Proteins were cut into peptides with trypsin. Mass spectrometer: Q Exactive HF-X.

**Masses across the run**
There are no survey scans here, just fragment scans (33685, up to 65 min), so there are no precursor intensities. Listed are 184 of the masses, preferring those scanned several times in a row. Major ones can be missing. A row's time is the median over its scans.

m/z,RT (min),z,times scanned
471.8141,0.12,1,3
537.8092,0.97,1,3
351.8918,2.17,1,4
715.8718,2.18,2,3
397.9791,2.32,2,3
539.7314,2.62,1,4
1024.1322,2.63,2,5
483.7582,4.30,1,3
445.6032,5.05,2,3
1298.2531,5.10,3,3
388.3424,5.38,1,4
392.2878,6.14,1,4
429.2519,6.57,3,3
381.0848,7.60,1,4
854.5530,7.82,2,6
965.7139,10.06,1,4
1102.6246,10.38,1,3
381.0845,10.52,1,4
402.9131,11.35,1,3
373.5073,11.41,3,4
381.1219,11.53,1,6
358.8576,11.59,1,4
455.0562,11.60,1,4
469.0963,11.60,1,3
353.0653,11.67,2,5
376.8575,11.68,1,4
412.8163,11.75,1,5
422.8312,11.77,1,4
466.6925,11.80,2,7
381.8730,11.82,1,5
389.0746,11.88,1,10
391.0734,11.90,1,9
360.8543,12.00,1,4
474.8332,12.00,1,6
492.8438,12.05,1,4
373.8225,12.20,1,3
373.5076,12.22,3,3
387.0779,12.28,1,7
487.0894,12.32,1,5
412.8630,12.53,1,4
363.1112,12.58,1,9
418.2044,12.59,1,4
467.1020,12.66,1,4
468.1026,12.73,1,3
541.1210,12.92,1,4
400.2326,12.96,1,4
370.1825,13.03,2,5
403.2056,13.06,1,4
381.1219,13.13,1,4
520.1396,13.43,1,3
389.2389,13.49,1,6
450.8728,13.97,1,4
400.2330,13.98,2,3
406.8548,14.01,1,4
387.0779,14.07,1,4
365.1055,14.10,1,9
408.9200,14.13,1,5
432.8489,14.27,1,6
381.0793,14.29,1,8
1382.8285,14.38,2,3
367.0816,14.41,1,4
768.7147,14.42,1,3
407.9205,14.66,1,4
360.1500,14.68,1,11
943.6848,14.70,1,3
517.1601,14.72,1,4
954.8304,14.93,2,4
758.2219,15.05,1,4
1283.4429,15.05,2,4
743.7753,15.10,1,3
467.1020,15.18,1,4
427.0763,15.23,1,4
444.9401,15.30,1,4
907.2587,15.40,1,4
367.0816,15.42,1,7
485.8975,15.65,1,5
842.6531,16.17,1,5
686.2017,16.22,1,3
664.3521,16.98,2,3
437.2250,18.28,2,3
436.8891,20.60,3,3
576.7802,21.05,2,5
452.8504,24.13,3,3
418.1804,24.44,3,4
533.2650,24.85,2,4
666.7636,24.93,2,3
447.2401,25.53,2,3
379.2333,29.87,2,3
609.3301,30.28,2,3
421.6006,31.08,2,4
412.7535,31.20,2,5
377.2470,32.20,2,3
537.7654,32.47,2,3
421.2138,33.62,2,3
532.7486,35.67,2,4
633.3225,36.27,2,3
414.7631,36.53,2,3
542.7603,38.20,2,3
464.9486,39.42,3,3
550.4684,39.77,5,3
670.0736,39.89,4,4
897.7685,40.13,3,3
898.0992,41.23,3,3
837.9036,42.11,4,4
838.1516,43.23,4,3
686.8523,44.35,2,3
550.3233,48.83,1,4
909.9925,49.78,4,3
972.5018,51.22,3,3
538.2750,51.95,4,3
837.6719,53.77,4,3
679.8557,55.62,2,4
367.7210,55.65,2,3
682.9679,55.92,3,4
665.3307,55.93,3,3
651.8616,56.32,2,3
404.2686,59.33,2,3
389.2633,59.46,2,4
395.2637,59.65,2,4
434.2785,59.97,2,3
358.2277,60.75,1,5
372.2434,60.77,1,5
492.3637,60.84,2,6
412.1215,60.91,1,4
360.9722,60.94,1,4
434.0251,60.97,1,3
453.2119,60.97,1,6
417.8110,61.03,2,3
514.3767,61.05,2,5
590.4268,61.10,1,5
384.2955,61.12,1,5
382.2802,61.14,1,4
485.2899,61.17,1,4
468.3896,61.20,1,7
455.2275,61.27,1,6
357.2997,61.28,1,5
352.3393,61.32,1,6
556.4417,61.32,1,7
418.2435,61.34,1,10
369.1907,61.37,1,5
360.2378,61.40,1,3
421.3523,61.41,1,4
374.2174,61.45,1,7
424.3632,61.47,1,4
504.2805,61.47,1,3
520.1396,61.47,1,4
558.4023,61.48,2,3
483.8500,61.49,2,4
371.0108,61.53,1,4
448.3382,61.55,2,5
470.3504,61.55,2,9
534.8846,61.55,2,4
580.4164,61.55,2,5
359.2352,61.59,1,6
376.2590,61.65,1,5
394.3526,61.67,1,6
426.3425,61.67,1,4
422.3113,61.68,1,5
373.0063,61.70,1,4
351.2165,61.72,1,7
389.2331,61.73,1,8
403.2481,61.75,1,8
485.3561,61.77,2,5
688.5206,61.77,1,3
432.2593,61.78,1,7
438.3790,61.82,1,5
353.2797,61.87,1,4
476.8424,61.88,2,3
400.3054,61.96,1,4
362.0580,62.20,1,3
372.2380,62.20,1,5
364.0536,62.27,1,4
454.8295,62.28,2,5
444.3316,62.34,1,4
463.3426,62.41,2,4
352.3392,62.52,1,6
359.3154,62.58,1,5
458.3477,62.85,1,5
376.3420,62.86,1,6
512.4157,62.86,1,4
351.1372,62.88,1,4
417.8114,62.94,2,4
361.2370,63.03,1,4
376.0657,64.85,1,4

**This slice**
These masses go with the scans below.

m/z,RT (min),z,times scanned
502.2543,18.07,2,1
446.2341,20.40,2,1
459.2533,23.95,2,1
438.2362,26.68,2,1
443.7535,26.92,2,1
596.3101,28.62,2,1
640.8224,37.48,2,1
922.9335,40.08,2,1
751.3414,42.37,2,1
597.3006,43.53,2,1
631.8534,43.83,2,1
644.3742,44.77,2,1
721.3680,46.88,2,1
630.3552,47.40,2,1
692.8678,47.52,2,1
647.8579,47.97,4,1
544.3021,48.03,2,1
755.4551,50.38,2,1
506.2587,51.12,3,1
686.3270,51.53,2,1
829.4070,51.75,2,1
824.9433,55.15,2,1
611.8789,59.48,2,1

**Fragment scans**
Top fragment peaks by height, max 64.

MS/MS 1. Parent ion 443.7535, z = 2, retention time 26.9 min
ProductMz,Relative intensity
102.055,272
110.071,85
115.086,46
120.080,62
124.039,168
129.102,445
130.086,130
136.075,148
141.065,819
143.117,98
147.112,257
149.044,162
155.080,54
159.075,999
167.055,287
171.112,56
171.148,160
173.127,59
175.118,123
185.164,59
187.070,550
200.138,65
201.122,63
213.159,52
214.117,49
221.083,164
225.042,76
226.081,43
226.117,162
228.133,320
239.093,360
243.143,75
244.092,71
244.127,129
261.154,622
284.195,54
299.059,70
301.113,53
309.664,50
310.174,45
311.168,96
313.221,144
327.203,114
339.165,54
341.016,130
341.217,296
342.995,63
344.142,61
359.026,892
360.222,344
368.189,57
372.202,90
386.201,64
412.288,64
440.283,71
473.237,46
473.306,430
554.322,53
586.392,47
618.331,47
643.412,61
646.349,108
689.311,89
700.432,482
Possible identities:
- GEGGILVNK - 99%
Peak assignments:
mz,ion
102.06,imm(E)
129.10,y1-H2O
130.09,y1-NH3
147.11,y1
159.08,a2
187.07,b2
226.08,b3-H2O
228.13,GGI internal
243.14,y2-H2O
244.09,b3
244.13,y2-NH3
261.15,y2
284.20,GIL internal
301.11,b4
327.20,LVN internal
341.22,GGIL internal
360.22,y3
440.28,ILVN internal
473.31,y4
586.39,y5
643.41,y6
700.43,y7

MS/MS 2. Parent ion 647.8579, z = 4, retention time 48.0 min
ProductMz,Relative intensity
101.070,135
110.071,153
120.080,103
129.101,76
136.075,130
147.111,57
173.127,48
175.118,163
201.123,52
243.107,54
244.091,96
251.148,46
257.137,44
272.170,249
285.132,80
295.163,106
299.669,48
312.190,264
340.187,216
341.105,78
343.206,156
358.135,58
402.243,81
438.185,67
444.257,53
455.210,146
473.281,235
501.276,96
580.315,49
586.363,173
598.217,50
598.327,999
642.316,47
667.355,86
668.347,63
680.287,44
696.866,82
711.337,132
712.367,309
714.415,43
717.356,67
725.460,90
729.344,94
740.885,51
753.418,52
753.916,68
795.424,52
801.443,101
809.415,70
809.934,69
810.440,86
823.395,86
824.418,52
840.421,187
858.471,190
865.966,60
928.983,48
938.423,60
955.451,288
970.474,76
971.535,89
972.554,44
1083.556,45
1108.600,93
Possible identities:
- EAGRLDSLQLLHFHLGSQLANIR - 99%
Peak assignments:
mz,ion
101.07,imm(Q)
110.07,imm(H)
120.08,imm(F)
175.12,y1
402.24,y3
473.28,y4
586.36,y5
642.32,b6
667.36,b12 2+
668.35,b18 3+
696.87,y12 2+
711.34,b7-H2O
714.42,y6
729.34,b7
740.89,b13 2+
753.42,y13 2+
753.92,y13 2+ 13C
801.44,y7
809.42,b14 2+
824.42,b8-H2O
858.47,y8
865.97,b15 2+
928.98,b17-H2O 2+
970.47,b9
971.54,y9
1083.56,b10
1108.60,y10

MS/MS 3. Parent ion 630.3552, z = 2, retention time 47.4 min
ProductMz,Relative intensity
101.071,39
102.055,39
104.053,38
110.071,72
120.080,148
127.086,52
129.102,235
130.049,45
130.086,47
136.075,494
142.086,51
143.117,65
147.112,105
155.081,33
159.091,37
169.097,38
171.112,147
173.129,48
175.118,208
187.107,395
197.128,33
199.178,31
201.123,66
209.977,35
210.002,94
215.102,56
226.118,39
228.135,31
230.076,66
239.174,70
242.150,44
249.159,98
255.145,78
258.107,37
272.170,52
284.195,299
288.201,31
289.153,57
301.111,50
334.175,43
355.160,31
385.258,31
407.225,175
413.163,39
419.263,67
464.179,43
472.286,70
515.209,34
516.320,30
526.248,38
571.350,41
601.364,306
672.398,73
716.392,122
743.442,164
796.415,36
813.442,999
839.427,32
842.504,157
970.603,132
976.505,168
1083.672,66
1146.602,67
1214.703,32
Possible identities:
- LGLYPDAEILR - 99%
Peak assignments:
mz,ion
102.06,imm(E)
136.08,imm(Y)
143.12,a2
171.11,b2
175.12,y1
284.20,b3
288.20,y2
334.18,GLY internal
407.23,y7 2+
413.16,PDAE internal
526.25,PDAEI internal
601.36,y5
716.39,y6
796.42,y7-NH3
813.44,y7
976.51,y8
1146.60,y10

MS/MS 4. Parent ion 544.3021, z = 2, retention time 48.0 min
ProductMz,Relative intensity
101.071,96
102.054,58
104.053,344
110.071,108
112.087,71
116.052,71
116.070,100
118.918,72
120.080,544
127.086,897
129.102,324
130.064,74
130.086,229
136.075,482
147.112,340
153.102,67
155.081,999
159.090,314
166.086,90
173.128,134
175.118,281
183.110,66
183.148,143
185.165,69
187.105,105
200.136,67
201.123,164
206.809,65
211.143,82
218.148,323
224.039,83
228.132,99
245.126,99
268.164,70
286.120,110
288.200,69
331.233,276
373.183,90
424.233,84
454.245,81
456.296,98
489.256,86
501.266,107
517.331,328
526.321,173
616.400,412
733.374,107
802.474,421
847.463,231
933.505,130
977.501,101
Possible identities:
- GPMWVSVLAK - 99%
Peak assignments:
mz,ion
104.05,imm(M)
127.09,a2
129.10,y1-H2O
130.09,y1-NH3
147.11,y1
155.08,b2
159.09,imm(W)
187.11,VS internal
201.12,y2-NH3
218.15,y2
286.12,b3
331.23,y3
373.18,WVS internal
517.33,y5
616.40,y6
802.47,y7
933.51,y8

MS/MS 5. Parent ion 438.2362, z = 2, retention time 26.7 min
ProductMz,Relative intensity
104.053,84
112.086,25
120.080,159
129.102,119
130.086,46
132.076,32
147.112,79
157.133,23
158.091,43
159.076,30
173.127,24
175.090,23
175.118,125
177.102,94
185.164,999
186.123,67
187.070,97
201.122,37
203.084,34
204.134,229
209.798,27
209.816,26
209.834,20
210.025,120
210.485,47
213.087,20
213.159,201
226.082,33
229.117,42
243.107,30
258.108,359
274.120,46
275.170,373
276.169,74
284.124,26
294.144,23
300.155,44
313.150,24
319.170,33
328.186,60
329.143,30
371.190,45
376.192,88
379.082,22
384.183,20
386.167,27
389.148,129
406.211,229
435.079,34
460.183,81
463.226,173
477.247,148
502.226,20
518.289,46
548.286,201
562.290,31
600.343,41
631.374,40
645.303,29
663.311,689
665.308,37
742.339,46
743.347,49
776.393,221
Possible identities:
- VLDAAMAGK - 99%
Peak assignments:
mz,ion
104.05,imm(M)
129.10,y1-H2O
130.09,y1-NH3
147.11,y1
159.08,DA-CO internal
175.09,AM-CO internal
185.16,a2
186.12,y2-H2O
187.07,DA internal
201.12,LD-CO internal
203.08,AM internal
204.13,y2
213.16,b2
229.12,LD internal
258.11,DAA internal
274.12,AAM internal
275.17,y3
300.16,LDA internal
328.19,b3
371.19,LDAA internal
389.15,DAAM internal
406.21,y4
477.25,y5
548.29,y6
645.30,y7-H2O
663.31,y7
776.39,y8

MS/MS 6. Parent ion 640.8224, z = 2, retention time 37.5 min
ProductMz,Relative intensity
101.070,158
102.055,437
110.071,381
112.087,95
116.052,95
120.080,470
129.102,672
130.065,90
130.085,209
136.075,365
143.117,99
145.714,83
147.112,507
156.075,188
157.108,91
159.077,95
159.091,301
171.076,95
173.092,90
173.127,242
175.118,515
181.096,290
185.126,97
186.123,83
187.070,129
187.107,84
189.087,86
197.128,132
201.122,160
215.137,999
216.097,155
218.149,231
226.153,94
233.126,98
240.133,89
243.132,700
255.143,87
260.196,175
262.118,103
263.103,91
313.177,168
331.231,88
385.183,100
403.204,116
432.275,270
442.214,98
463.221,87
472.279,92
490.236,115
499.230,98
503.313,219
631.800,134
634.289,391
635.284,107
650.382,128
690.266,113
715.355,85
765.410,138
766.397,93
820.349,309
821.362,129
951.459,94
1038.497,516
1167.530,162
Possible identities:
- IESGEDFATLAK - 99%
Peak assignments:
mz,ion
102.06,imm(E)
120.08,imm(F)
129.10,y1-H2O
130.09,y1-NH3
147.11,y1
201.12,y2-NH3
215.14,a2
218.15,y2
243.13,b2
331.23,y3
432.28,y4
503.31,y5
631.80,precursor-H2O 2+
650.38,y6
765.41,y7
951.46,y9
1038.50,y10
1167.53,y11

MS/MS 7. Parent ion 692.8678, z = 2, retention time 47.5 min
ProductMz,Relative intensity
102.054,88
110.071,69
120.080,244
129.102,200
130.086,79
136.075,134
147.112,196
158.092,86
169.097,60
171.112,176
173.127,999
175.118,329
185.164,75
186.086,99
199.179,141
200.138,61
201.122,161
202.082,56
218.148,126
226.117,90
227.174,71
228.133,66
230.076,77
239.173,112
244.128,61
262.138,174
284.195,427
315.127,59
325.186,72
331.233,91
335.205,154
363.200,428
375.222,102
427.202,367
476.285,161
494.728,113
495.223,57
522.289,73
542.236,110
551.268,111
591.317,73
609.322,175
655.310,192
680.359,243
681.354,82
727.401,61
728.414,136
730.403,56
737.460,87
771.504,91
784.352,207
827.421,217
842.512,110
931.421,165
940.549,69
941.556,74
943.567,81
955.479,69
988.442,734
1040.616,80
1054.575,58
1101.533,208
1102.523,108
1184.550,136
Possible identities:
- LGLLGFEIDHDR - 99%
Peak assignments:
mz,ion
102.05,imm(E)
110.07,imm(H)
120.08,imm(F)
158.09,y1-NH3
171.11,b2
175.12,y1
284.20,b3
427.20,y3
494.73,y8 2+
542.24,y4
551.27,y9 2+
655.31,y5
730.40,b7
784.35,y6
931.42,y7
988.44,y8
1101.53,y9

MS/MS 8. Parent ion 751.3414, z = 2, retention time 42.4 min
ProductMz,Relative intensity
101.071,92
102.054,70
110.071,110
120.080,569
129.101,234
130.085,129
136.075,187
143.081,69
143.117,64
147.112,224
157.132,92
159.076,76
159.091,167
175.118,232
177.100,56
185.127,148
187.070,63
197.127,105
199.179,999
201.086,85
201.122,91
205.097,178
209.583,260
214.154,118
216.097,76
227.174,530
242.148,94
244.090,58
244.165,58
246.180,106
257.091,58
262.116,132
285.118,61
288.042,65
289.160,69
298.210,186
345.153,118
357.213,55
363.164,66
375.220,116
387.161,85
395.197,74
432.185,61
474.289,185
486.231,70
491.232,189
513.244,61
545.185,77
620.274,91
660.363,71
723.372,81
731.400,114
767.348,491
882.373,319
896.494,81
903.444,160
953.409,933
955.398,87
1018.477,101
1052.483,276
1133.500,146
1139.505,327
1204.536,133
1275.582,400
Possible identities:
- FGGTSVADFEAMNR - 99%
Peak assignments:
mz,ion
102.05,imm(E)
120.08,imm(F)
175.12,y1
177.10,a2
205.10,b2
216.10,GGT internal
262.12,b3
289.16,y2
345.15,b4-H2O
363.16,b4
432.19,b5-H2O
491.23,y4
620.27,y5
767.35,y6
882.37,y7
953.41,y8
1052.48,y9
1139.51,y10

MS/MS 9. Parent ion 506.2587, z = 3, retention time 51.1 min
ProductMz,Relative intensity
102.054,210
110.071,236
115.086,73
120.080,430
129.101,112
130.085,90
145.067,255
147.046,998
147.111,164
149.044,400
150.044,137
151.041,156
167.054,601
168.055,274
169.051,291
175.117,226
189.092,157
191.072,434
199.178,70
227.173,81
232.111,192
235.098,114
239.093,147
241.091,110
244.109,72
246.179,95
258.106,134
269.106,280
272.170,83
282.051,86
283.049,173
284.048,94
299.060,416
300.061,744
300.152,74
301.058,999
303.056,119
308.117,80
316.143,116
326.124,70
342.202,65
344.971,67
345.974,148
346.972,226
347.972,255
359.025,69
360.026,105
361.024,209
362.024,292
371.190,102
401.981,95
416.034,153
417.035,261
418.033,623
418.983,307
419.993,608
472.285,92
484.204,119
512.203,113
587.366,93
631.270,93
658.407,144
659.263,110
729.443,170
Possible identities:
- HMGWFEAADLIVK - 90%
Peak assignments:
mz,ion
102.05,imm(E)
110.07,imm(H)
120.08,imm(F)
129.10,y1-H2O
130.09,y1-NH3
147.11,y1
246.18,y2
269.11,b2
308.12,b3-H2O
326.12,b3
484.20,a4
512.20,b4
587.37,y5
631.27,a5
658.41,y6
659.26,b5
729.44,y7

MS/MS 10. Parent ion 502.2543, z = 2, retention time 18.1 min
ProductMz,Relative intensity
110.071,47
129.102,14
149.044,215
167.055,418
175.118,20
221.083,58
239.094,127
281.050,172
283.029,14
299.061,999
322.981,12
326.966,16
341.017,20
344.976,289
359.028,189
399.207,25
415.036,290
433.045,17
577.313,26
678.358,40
Possible identities:
- TSHTSIMAR - 80%
Peak assignments:
mz,ion
110.07,imm(H)
175.12,y1
399.21,y7-H2O 2+
577.31,y5
678.36,y6

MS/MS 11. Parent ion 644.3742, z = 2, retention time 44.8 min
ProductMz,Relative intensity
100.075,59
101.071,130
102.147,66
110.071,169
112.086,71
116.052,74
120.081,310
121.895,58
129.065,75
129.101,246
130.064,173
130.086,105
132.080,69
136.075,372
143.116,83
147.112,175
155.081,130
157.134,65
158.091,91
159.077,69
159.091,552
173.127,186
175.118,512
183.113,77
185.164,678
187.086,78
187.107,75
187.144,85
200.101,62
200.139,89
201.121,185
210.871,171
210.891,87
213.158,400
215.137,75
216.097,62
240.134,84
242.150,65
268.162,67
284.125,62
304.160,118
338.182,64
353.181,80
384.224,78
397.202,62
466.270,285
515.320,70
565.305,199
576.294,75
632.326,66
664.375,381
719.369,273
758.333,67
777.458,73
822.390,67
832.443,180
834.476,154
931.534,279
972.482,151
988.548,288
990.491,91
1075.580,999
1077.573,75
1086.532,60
Possible identities:
- VLSGPGLVNLYR - 99%
Peak assignments:
mz,ion
112.09,imm(R-NH3)
136.08,imm(Y)
155.08,GP internal
158.09,y1-NH3
173.13,LS-CO internal
175.12,y1
183.11,LS-H2O internal
185.16,a2
201.12,LS internal
213.16,b2
268.16,PGL internal
338.18,y2
384.22,GLVN internal
466.27,y8 2+
565.31,y4
664.38,y5
777.46,y6
834.48,y7
931.53,y8
988.55,y9
1075.58,y10

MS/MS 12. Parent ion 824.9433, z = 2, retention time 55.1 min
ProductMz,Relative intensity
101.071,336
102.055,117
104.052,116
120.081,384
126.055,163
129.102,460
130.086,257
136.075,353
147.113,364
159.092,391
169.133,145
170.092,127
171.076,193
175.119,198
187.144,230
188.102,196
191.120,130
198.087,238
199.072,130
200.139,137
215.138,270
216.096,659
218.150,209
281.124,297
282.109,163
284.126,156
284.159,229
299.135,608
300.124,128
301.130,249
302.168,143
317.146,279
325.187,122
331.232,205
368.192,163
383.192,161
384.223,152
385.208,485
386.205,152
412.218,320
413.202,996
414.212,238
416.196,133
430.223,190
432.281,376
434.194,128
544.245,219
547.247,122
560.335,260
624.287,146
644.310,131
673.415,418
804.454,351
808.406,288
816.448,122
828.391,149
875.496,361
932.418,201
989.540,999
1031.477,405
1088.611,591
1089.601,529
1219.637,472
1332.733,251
Possible identities:
- QSTLMVNAMLQTLAK - 99%
Peak assignments:
mz,ion
101.07,a1
104.05,imm(M)
129.10,y1-H2O
130.09,y1-NH3
147.11,y1
187.14,TL-CO internal
188.10,a2
198.09,b2-H2O
199.07,b2-NH3
200.14,y2-H2O
215.14,TL internal
216.10,b2
218.15,y2
284.16,STL-H2O internal
299.14,b3-H2O
300.12,b3-NH3
302.17,STL internal
317.15,b3
331.23,y3
412.22,b4-H2O
413.20,b4-NH3
416.20,MVNA internal
430.22,b4
432.28,y4
544.25,b5-NH3
560.34,y5
673.42,y6
804.45,y7
828.39,b8-NH3
875.50,y8
989.54,y9
1088.61,y10
1219.64,y11
1332.73,y12

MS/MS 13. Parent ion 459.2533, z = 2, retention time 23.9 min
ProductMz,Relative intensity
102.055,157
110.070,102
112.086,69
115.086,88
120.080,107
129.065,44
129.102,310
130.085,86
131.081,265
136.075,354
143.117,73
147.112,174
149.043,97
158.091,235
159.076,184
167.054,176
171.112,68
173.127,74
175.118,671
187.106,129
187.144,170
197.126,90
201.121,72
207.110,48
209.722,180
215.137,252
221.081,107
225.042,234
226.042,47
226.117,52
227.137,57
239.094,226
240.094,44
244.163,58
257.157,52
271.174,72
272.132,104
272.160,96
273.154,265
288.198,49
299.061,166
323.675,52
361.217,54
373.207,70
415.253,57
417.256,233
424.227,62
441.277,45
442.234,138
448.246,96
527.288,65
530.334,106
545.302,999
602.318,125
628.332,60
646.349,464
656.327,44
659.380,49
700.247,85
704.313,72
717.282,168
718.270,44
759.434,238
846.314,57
Possible identities: unknown

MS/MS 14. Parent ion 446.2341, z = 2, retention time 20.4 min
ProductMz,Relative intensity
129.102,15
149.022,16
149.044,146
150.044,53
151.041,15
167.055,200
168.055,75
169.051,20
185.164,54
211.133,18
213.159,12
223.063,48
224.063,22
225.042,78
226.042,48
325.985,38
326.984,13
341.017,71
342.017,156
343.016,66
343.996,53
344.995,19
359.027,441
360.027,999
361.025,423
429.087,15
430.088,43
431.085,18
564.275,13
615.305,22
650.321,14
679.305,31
Against scan 5, this peptide measures about 16.00 Da heavier. Recurring here: scan 5's b2. Moved by the same mass: that scan's y6 to 564.28, y7 to 679.31.
Possible identities:
- VLDAAM(ox)AGK - 90%
Peak assignments:
mz,ion
129.10,y1-H2O
185.16,a2
213.16,b2
564.28,y6
615.31,y7-CH4SO
679.31,y7

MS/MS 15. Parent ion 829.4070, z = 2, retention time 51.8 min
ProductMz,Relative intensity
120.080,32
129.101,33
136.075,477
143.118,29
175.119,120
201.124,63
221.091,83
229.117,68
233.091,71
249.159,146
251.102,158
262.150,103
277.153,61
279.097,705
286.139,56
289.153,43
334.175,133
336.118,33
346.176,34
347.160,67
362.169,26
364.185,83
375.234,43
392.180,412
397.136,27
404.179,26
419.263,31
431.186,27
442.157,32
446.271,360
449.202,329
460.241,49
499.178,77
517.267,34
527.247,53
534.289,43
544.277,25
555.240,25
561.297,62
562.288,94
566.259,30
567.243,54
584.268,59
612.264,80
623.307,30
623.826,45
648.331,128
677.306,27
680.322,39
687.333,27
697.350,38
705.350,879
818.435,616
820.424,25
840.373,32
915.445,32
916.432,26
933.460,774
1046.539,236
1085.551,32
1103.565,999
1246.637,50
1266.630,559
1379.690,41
Possible identities:
- YDIYGLDIGSDAISR - 99%
Peak assignments:
mz,ion
136.08,imm(Y)
175.12,y1
201.12,IS internal
221.09,YG internal
229.12,DI internal
249.16,IY-CO internal
251.10,a2
262.15,y2
277.15,IY internal
279.10,b2
286.14,GLD internal
334.18,IYG internal
364.19,a3
375.23,y3
392.18,b3
446.27,y4
449.20,DIYG internal
527.25,a4
555.24,b4
561.30,y5
584.27,a5
612.26,b5
648.33,y6
705.35,y7
818.44,y8
840.37,b7
915.45,y9-H2O
916.43,y9-NH3
933.46,y9
1046.54,y10
1085.55,y11-H2O
1103.57,y11
1266.63,y12

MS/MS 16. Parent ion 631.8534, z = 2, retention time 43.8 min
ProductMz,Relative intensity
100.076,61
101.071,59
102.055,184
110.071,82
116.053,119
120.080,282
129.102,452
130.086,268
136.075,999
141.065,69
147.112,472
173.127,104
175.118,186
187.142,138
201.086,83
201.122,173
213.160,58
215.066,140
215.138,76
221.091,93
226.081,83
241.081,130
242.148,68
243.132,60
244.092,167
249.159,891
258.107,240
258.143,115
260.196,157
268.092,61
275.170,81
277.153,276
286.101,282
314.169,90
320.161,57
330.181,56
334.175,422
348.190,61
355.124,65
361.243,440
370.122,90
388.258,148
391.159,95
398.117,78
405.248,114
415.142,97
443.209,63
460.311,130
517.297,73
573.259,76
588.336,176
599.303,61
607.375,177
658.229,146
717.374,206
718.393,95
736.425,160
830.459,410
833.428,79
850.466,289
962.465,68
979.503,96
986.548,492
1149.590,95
Possible identities:
- LYGVLEAELQK - 99%
Peak assignments:
mz,ion
101.07,imm(Q)
102.06,imm(E)
129.10,y1-H2O
130.09,y1-NH3
136.08,imm(Y)
147.11,y1
201.09,EA internal
213.16,VL internal
215.14,LE-CO internal
221.09,YG internal
242.15,LQ internal
243.13,LE internal
249.16,a2
258.14,y2-NH3
275.17,y2
277.15,b2
314.17,LEA internal
320.16,YGV internal
334.18,b3
388.26,y3
443.21,LEAE internal
517.30,y4
588.34,y5
717.37,y6
830.46,y7
986.55,y9

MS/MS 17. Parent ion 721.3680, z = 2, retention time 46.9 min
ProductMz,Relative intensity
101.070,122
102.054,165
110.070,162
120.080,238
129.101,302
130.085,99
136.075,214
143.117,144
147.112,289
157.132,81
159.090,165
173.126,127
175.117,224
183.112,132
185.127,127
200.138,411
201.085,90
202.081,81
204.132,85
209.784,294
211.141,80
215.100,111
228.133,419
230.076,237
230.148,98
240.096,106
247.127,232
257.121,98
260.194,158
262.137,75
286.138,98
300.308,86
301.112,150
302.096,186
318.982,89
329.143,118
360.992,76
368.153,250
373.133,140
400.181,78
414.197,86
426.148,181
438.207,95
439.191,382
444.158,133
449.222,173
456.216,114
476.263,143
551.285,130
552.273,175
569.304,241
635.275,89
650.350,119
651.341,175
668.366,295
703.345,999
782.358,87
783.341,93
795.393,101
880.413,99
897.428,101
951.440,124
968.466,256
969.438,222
Possible identities:
- QQQALVNDALNID - 99%
Peak assignments:
mz,ion
101.07,a1
240.10,b2-NH3
247.13,y2
257.12,b2
301.11,NDA internal
329.14,VND internal
368.15,b3-NH3
400.18,VNDA internal
414.20,NDAL internal
438.21,b4-H2O
439.19,b4-NH3
456.22,b4
551.29,b5-H2O
552.27,b5-NH3
569.30,b5
650.35,b6-H2O
651.34,b6-NH3
668.37,b6
880.41,b8-NH3
897.43,b8
951.44,b9-NH3
968.47,b9

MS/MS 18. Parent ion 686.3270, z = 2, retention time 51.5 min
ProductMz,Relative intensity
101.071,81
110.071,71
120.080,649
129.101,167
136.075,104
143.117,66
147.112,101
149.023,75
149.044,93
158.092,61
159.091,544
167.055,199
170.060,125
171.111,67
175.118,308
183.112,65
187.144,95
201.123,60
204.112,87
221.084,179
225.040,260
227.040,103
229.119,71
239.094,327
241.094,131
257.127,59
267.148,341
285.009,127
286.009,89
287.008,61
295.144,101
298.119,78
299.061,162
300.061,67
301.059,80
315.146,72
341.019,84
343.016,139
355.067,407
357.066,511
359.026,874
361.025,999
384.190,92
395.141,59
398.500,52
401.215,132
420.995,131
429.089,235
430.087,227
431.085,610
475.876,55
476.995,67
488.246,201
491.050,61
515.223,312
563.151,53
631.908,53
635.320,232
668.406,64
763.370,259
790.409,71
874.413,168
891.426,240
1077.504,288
Possible identities:
- FFWQQFSPER - 99%
Peak assignments:
mz,ion
101.07,imm(Q)
120.08,imm(F)
158.09,y1-NH3
159.09,imm(W)
175.12,y1
267.15,a2
295.14,b2
384.19,y3-NH3
401.22,y3
488.25,y4
635.32,y5
763.37,y6
874.41,y7-NH3
891.43,y7
1077.50,y8

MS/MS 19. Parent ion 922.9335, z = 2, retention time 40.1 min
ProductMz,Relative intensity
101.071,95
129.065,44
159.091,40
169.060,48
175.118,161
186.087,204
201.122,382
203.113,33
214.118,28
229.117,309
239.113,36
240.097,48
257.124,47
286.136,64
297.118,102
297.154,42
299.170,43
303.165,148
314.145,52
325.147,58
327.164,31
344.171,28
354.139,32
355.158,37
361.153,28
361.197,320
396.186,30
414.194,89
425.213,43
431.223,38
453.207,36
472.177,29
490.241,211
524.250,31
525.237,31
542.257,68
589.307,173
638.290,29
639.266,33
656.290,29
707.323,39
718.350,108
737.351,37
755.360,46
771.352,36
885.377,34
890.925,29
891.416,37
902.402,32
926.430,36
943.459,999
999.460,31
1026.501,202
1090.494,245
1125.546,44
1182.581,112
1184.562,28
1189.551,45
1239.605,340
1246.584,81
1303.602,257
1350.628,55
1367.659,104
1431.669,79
Possible identities:
- DLGQQGGVM(ox)PQEVEWR - 99%
Peak assignments:
mz,ion
101.07,imm(Q)
159.09,imm(W)
175.12,y1
186.09,GQ internal
201.12,a2
214.12,GGV internal
229.12,b2
257.12,QQ internal
286.14,b3
299.17,LGQ internal
314.15,GQQ internal
344.17,y2-NH3
355.16,PQE internal
361.15,GGVM(ox) internal
361.20,y2
396.19,b4-H2O
414.19,b4
490.24,y3
524.25,b5-H2O
525.24,b5-NH3
542.26,b5
589.31,y4
638.29,b7-H2O
639.27,b7-NH3
656.29,b7
707.32,y12-H2O 2+
718.35,y5
737.35,b8-H2O
755.36,b8
771.35,y13-H2O 2+
885.38,b9-NH3
890.93,precursor-CH4SO 2+
902.40,b9
926.43,y7-NH3
943.46,y7
999.46,b10
1026.50,y8-CH4SO
1090.49,y8
1182.58,y10-CH4SO
1189.55,y9
1239.61,y11-CH4SO
1246.58,y10
1303.60,y11
1367.66,y12-CH4SO
1431.67,y12

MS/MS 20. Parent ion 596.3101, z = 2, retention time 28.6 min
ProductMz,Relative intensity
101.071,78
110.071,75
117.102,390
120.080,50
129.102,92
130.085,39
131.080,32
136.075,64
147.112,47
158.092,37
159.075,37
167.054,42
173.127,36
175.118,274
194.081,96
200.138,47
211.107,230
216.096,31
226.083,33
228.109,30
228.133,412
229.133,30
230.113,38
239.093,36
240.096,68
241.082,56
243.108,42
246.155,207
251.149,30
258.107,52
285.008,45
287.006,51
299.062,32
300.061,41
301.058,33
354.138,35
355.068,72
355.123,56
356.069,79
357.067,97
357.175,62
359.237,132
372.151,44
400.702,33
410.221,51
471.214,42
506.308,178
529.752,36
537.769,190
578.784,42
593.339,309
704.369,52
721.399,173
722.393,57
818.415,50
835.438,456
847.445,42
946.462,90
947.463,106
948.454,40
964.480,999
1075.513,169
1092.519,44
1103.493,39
Possible identities:
- VQENQSFIAR - 99%
Peak assignments:
mz,ion
101.07,imm(Q)
120.08,imm(F)
158.09,y1-NH3
175.12,y1
200.14,a2
211.11,b2-NH3
216.10,QS internal
228.13,b2
230.11,QE-CO internal
240.10,QE-H2O internal
243.11,NQ internal
246.16,y2
258.11,QE internal
354.14,QEN-H2O internal
357.18,b3
359.24,y3
372.15,QEN internal
471.21,b4
506.31,y4
537.77,y9-H2O 2+
593.34,y5
704.37,y6-NH3
721.40,y6
818.42,y7-NH3
835.44,y7
946.46,b8
947.46,y8-NH3
964.48,y8
1075.51,y9-NH3

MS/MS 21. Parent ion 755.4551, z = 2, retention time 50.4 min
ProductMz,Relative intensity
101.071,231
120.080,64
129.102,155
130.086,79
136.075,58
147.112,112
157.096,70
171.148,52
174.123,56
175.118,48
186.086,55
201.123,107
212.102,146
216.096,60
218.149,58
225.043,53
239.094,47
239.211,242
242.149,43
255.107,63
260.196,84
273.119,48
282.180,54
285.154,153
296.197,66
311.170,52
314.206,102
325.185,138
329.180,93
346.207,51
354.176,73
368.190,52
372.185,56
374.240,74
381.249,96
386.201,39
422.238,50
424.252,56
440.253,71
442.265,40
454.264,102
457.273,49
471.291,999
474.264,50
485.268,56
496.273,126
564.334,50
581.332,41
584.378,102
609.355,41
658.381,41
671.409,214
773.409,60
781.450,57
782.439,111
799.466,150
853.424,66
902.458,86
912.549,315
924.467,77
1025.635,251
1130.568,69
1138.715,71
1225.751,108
Possible identities:
- VGQSLLLQSLPNLK - 99%
Peak assignments:
mz,ion
101.07,imm(Q)
129.10,a2
130.09,y1-NH3
147.11,y1
157.10,b2
186.09,GQ internal
201.12,SL internal
212.10,PN internal
216.10,QS internal
242.15,LQ internal
255.11,GQS-H2O internal
260.20,y2
273.12,GQS internal
285.15,b3
296.20,SLL-H2O internal
311.17,QSL-H2O internal
314.21,SLL internal
325.19,LPN internal
329.18,QSL internal
354.18,b4-H2O
372.19,b4
374.24,y3
386.20,GQSL internal
442.27,QSLL internal
454.26,y4-NH3
457.27,a5
471.29,y4
485.27,b5
581.33,b6-NH3
584.38,y5
671.41,y6
781.45,y7-H2O
782.44,y7-NH3
799.47,y7
912.55,y8
1025.64,y9
1138.72,y10
1225.75,y11

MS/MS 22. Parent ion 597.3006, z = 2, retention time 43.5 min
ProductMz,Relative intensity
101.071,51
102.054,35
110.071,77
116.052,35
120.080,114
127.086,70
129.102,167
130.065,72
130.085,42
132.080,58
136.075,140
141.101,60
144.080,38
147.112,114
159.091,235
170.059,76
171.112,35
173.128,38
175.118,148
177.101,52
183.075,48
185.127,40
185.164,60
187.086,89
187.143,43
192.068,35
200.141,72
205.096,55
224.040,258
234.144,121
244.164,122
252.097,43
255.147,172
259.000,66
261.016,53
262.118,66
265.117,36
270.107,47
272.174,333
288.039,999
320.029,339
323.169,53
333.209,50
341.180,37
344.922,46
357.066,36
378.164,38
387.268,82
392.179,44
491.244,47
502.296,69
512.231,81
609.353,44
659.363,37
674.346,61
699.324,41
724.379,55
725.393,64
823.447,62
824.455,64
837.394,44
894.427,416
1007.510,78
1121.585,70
Possible identities:
- WIGYGDDLVR - 99%
Peak assignments:
mz,ion
136.08,imm(Y)
159.09,imm(W)
175.12,y1
272.17,a2
387.27,y3
502.30,y4
674.35,y6
894.43,y8
1007.51,y9

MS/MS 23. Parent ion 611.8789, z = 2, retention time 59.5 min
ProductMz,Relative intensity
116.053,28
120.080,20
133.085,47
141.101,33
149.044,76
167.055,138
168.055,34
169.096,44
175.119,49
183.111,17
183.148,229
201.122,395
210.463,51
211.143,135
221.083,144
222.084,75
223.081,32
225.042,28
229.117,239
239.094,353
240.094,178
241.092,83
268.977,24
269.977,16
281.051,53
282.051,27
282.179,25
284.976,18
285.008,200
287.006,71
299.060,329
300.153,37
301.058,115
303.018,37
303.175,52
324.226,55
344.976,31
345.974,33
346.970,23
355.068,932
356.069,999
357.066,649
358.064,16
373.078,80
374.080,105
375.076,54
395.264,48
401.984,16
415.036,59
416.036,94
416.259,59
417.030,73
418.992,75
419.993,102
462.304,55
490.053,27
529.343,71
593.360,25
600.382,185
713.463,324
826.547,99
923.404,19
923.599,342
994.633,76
Possible identities:
- DIAPILALLGAR - 99%
Peak assignments:
mz,ion
175.12,y1
201.12,a2
229.12,b2
282.18,IAP internal
300.15,b3
303.18,y3
324.23,PIL internal
395.26,IAPI internal
416.26,y4
462.30,y9 2+
529.34,y5
600.38,y6
713.46,y7
826.55,y8
923.60,y9
994.63,y10

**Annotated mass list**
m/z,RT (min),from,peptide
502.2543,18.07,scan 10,TSHTSIMAR (uncertain)
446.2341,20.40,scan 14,VLDAAM(ox)AGK
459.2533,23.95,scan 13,not assigned
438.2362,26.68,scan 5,VLDAAMAGK
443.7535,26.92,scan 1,GEGGILVNK
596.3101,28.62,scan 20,VQENQSFIAR
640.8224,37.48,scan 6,IESGEDFATLAK
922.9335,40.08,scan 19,DLGQQGGVM(ox)PQEVEWR
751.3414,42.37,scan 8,FGGTSVADFEAMNR
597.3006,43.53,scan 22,WIGYGDDLVR
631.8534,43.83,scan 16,LYGVLEAELQK
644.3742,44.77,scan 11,VLSGPGLVNLYR
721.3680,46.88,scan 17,QQQALVNDALNID
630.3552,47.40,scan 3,LGLYPDAEILR
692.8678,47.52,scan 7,LGLLGFEIDHDR
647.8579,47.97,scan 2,EAGRLDSLQLLHFHLGSQLANIR
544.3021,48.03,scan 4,GPMWVSVLAK
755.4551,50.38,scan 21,VGQSLLLQSLPNLK
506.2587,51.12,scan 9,HMGWFEAADLIVK
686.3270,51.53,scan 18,FFWQQFSPER
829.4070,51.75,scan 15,YDIYGLDIGSDAISR
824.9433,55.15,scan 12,QSTLMVNAMLQTLAK
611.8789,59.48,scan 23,DIAPILALLGAR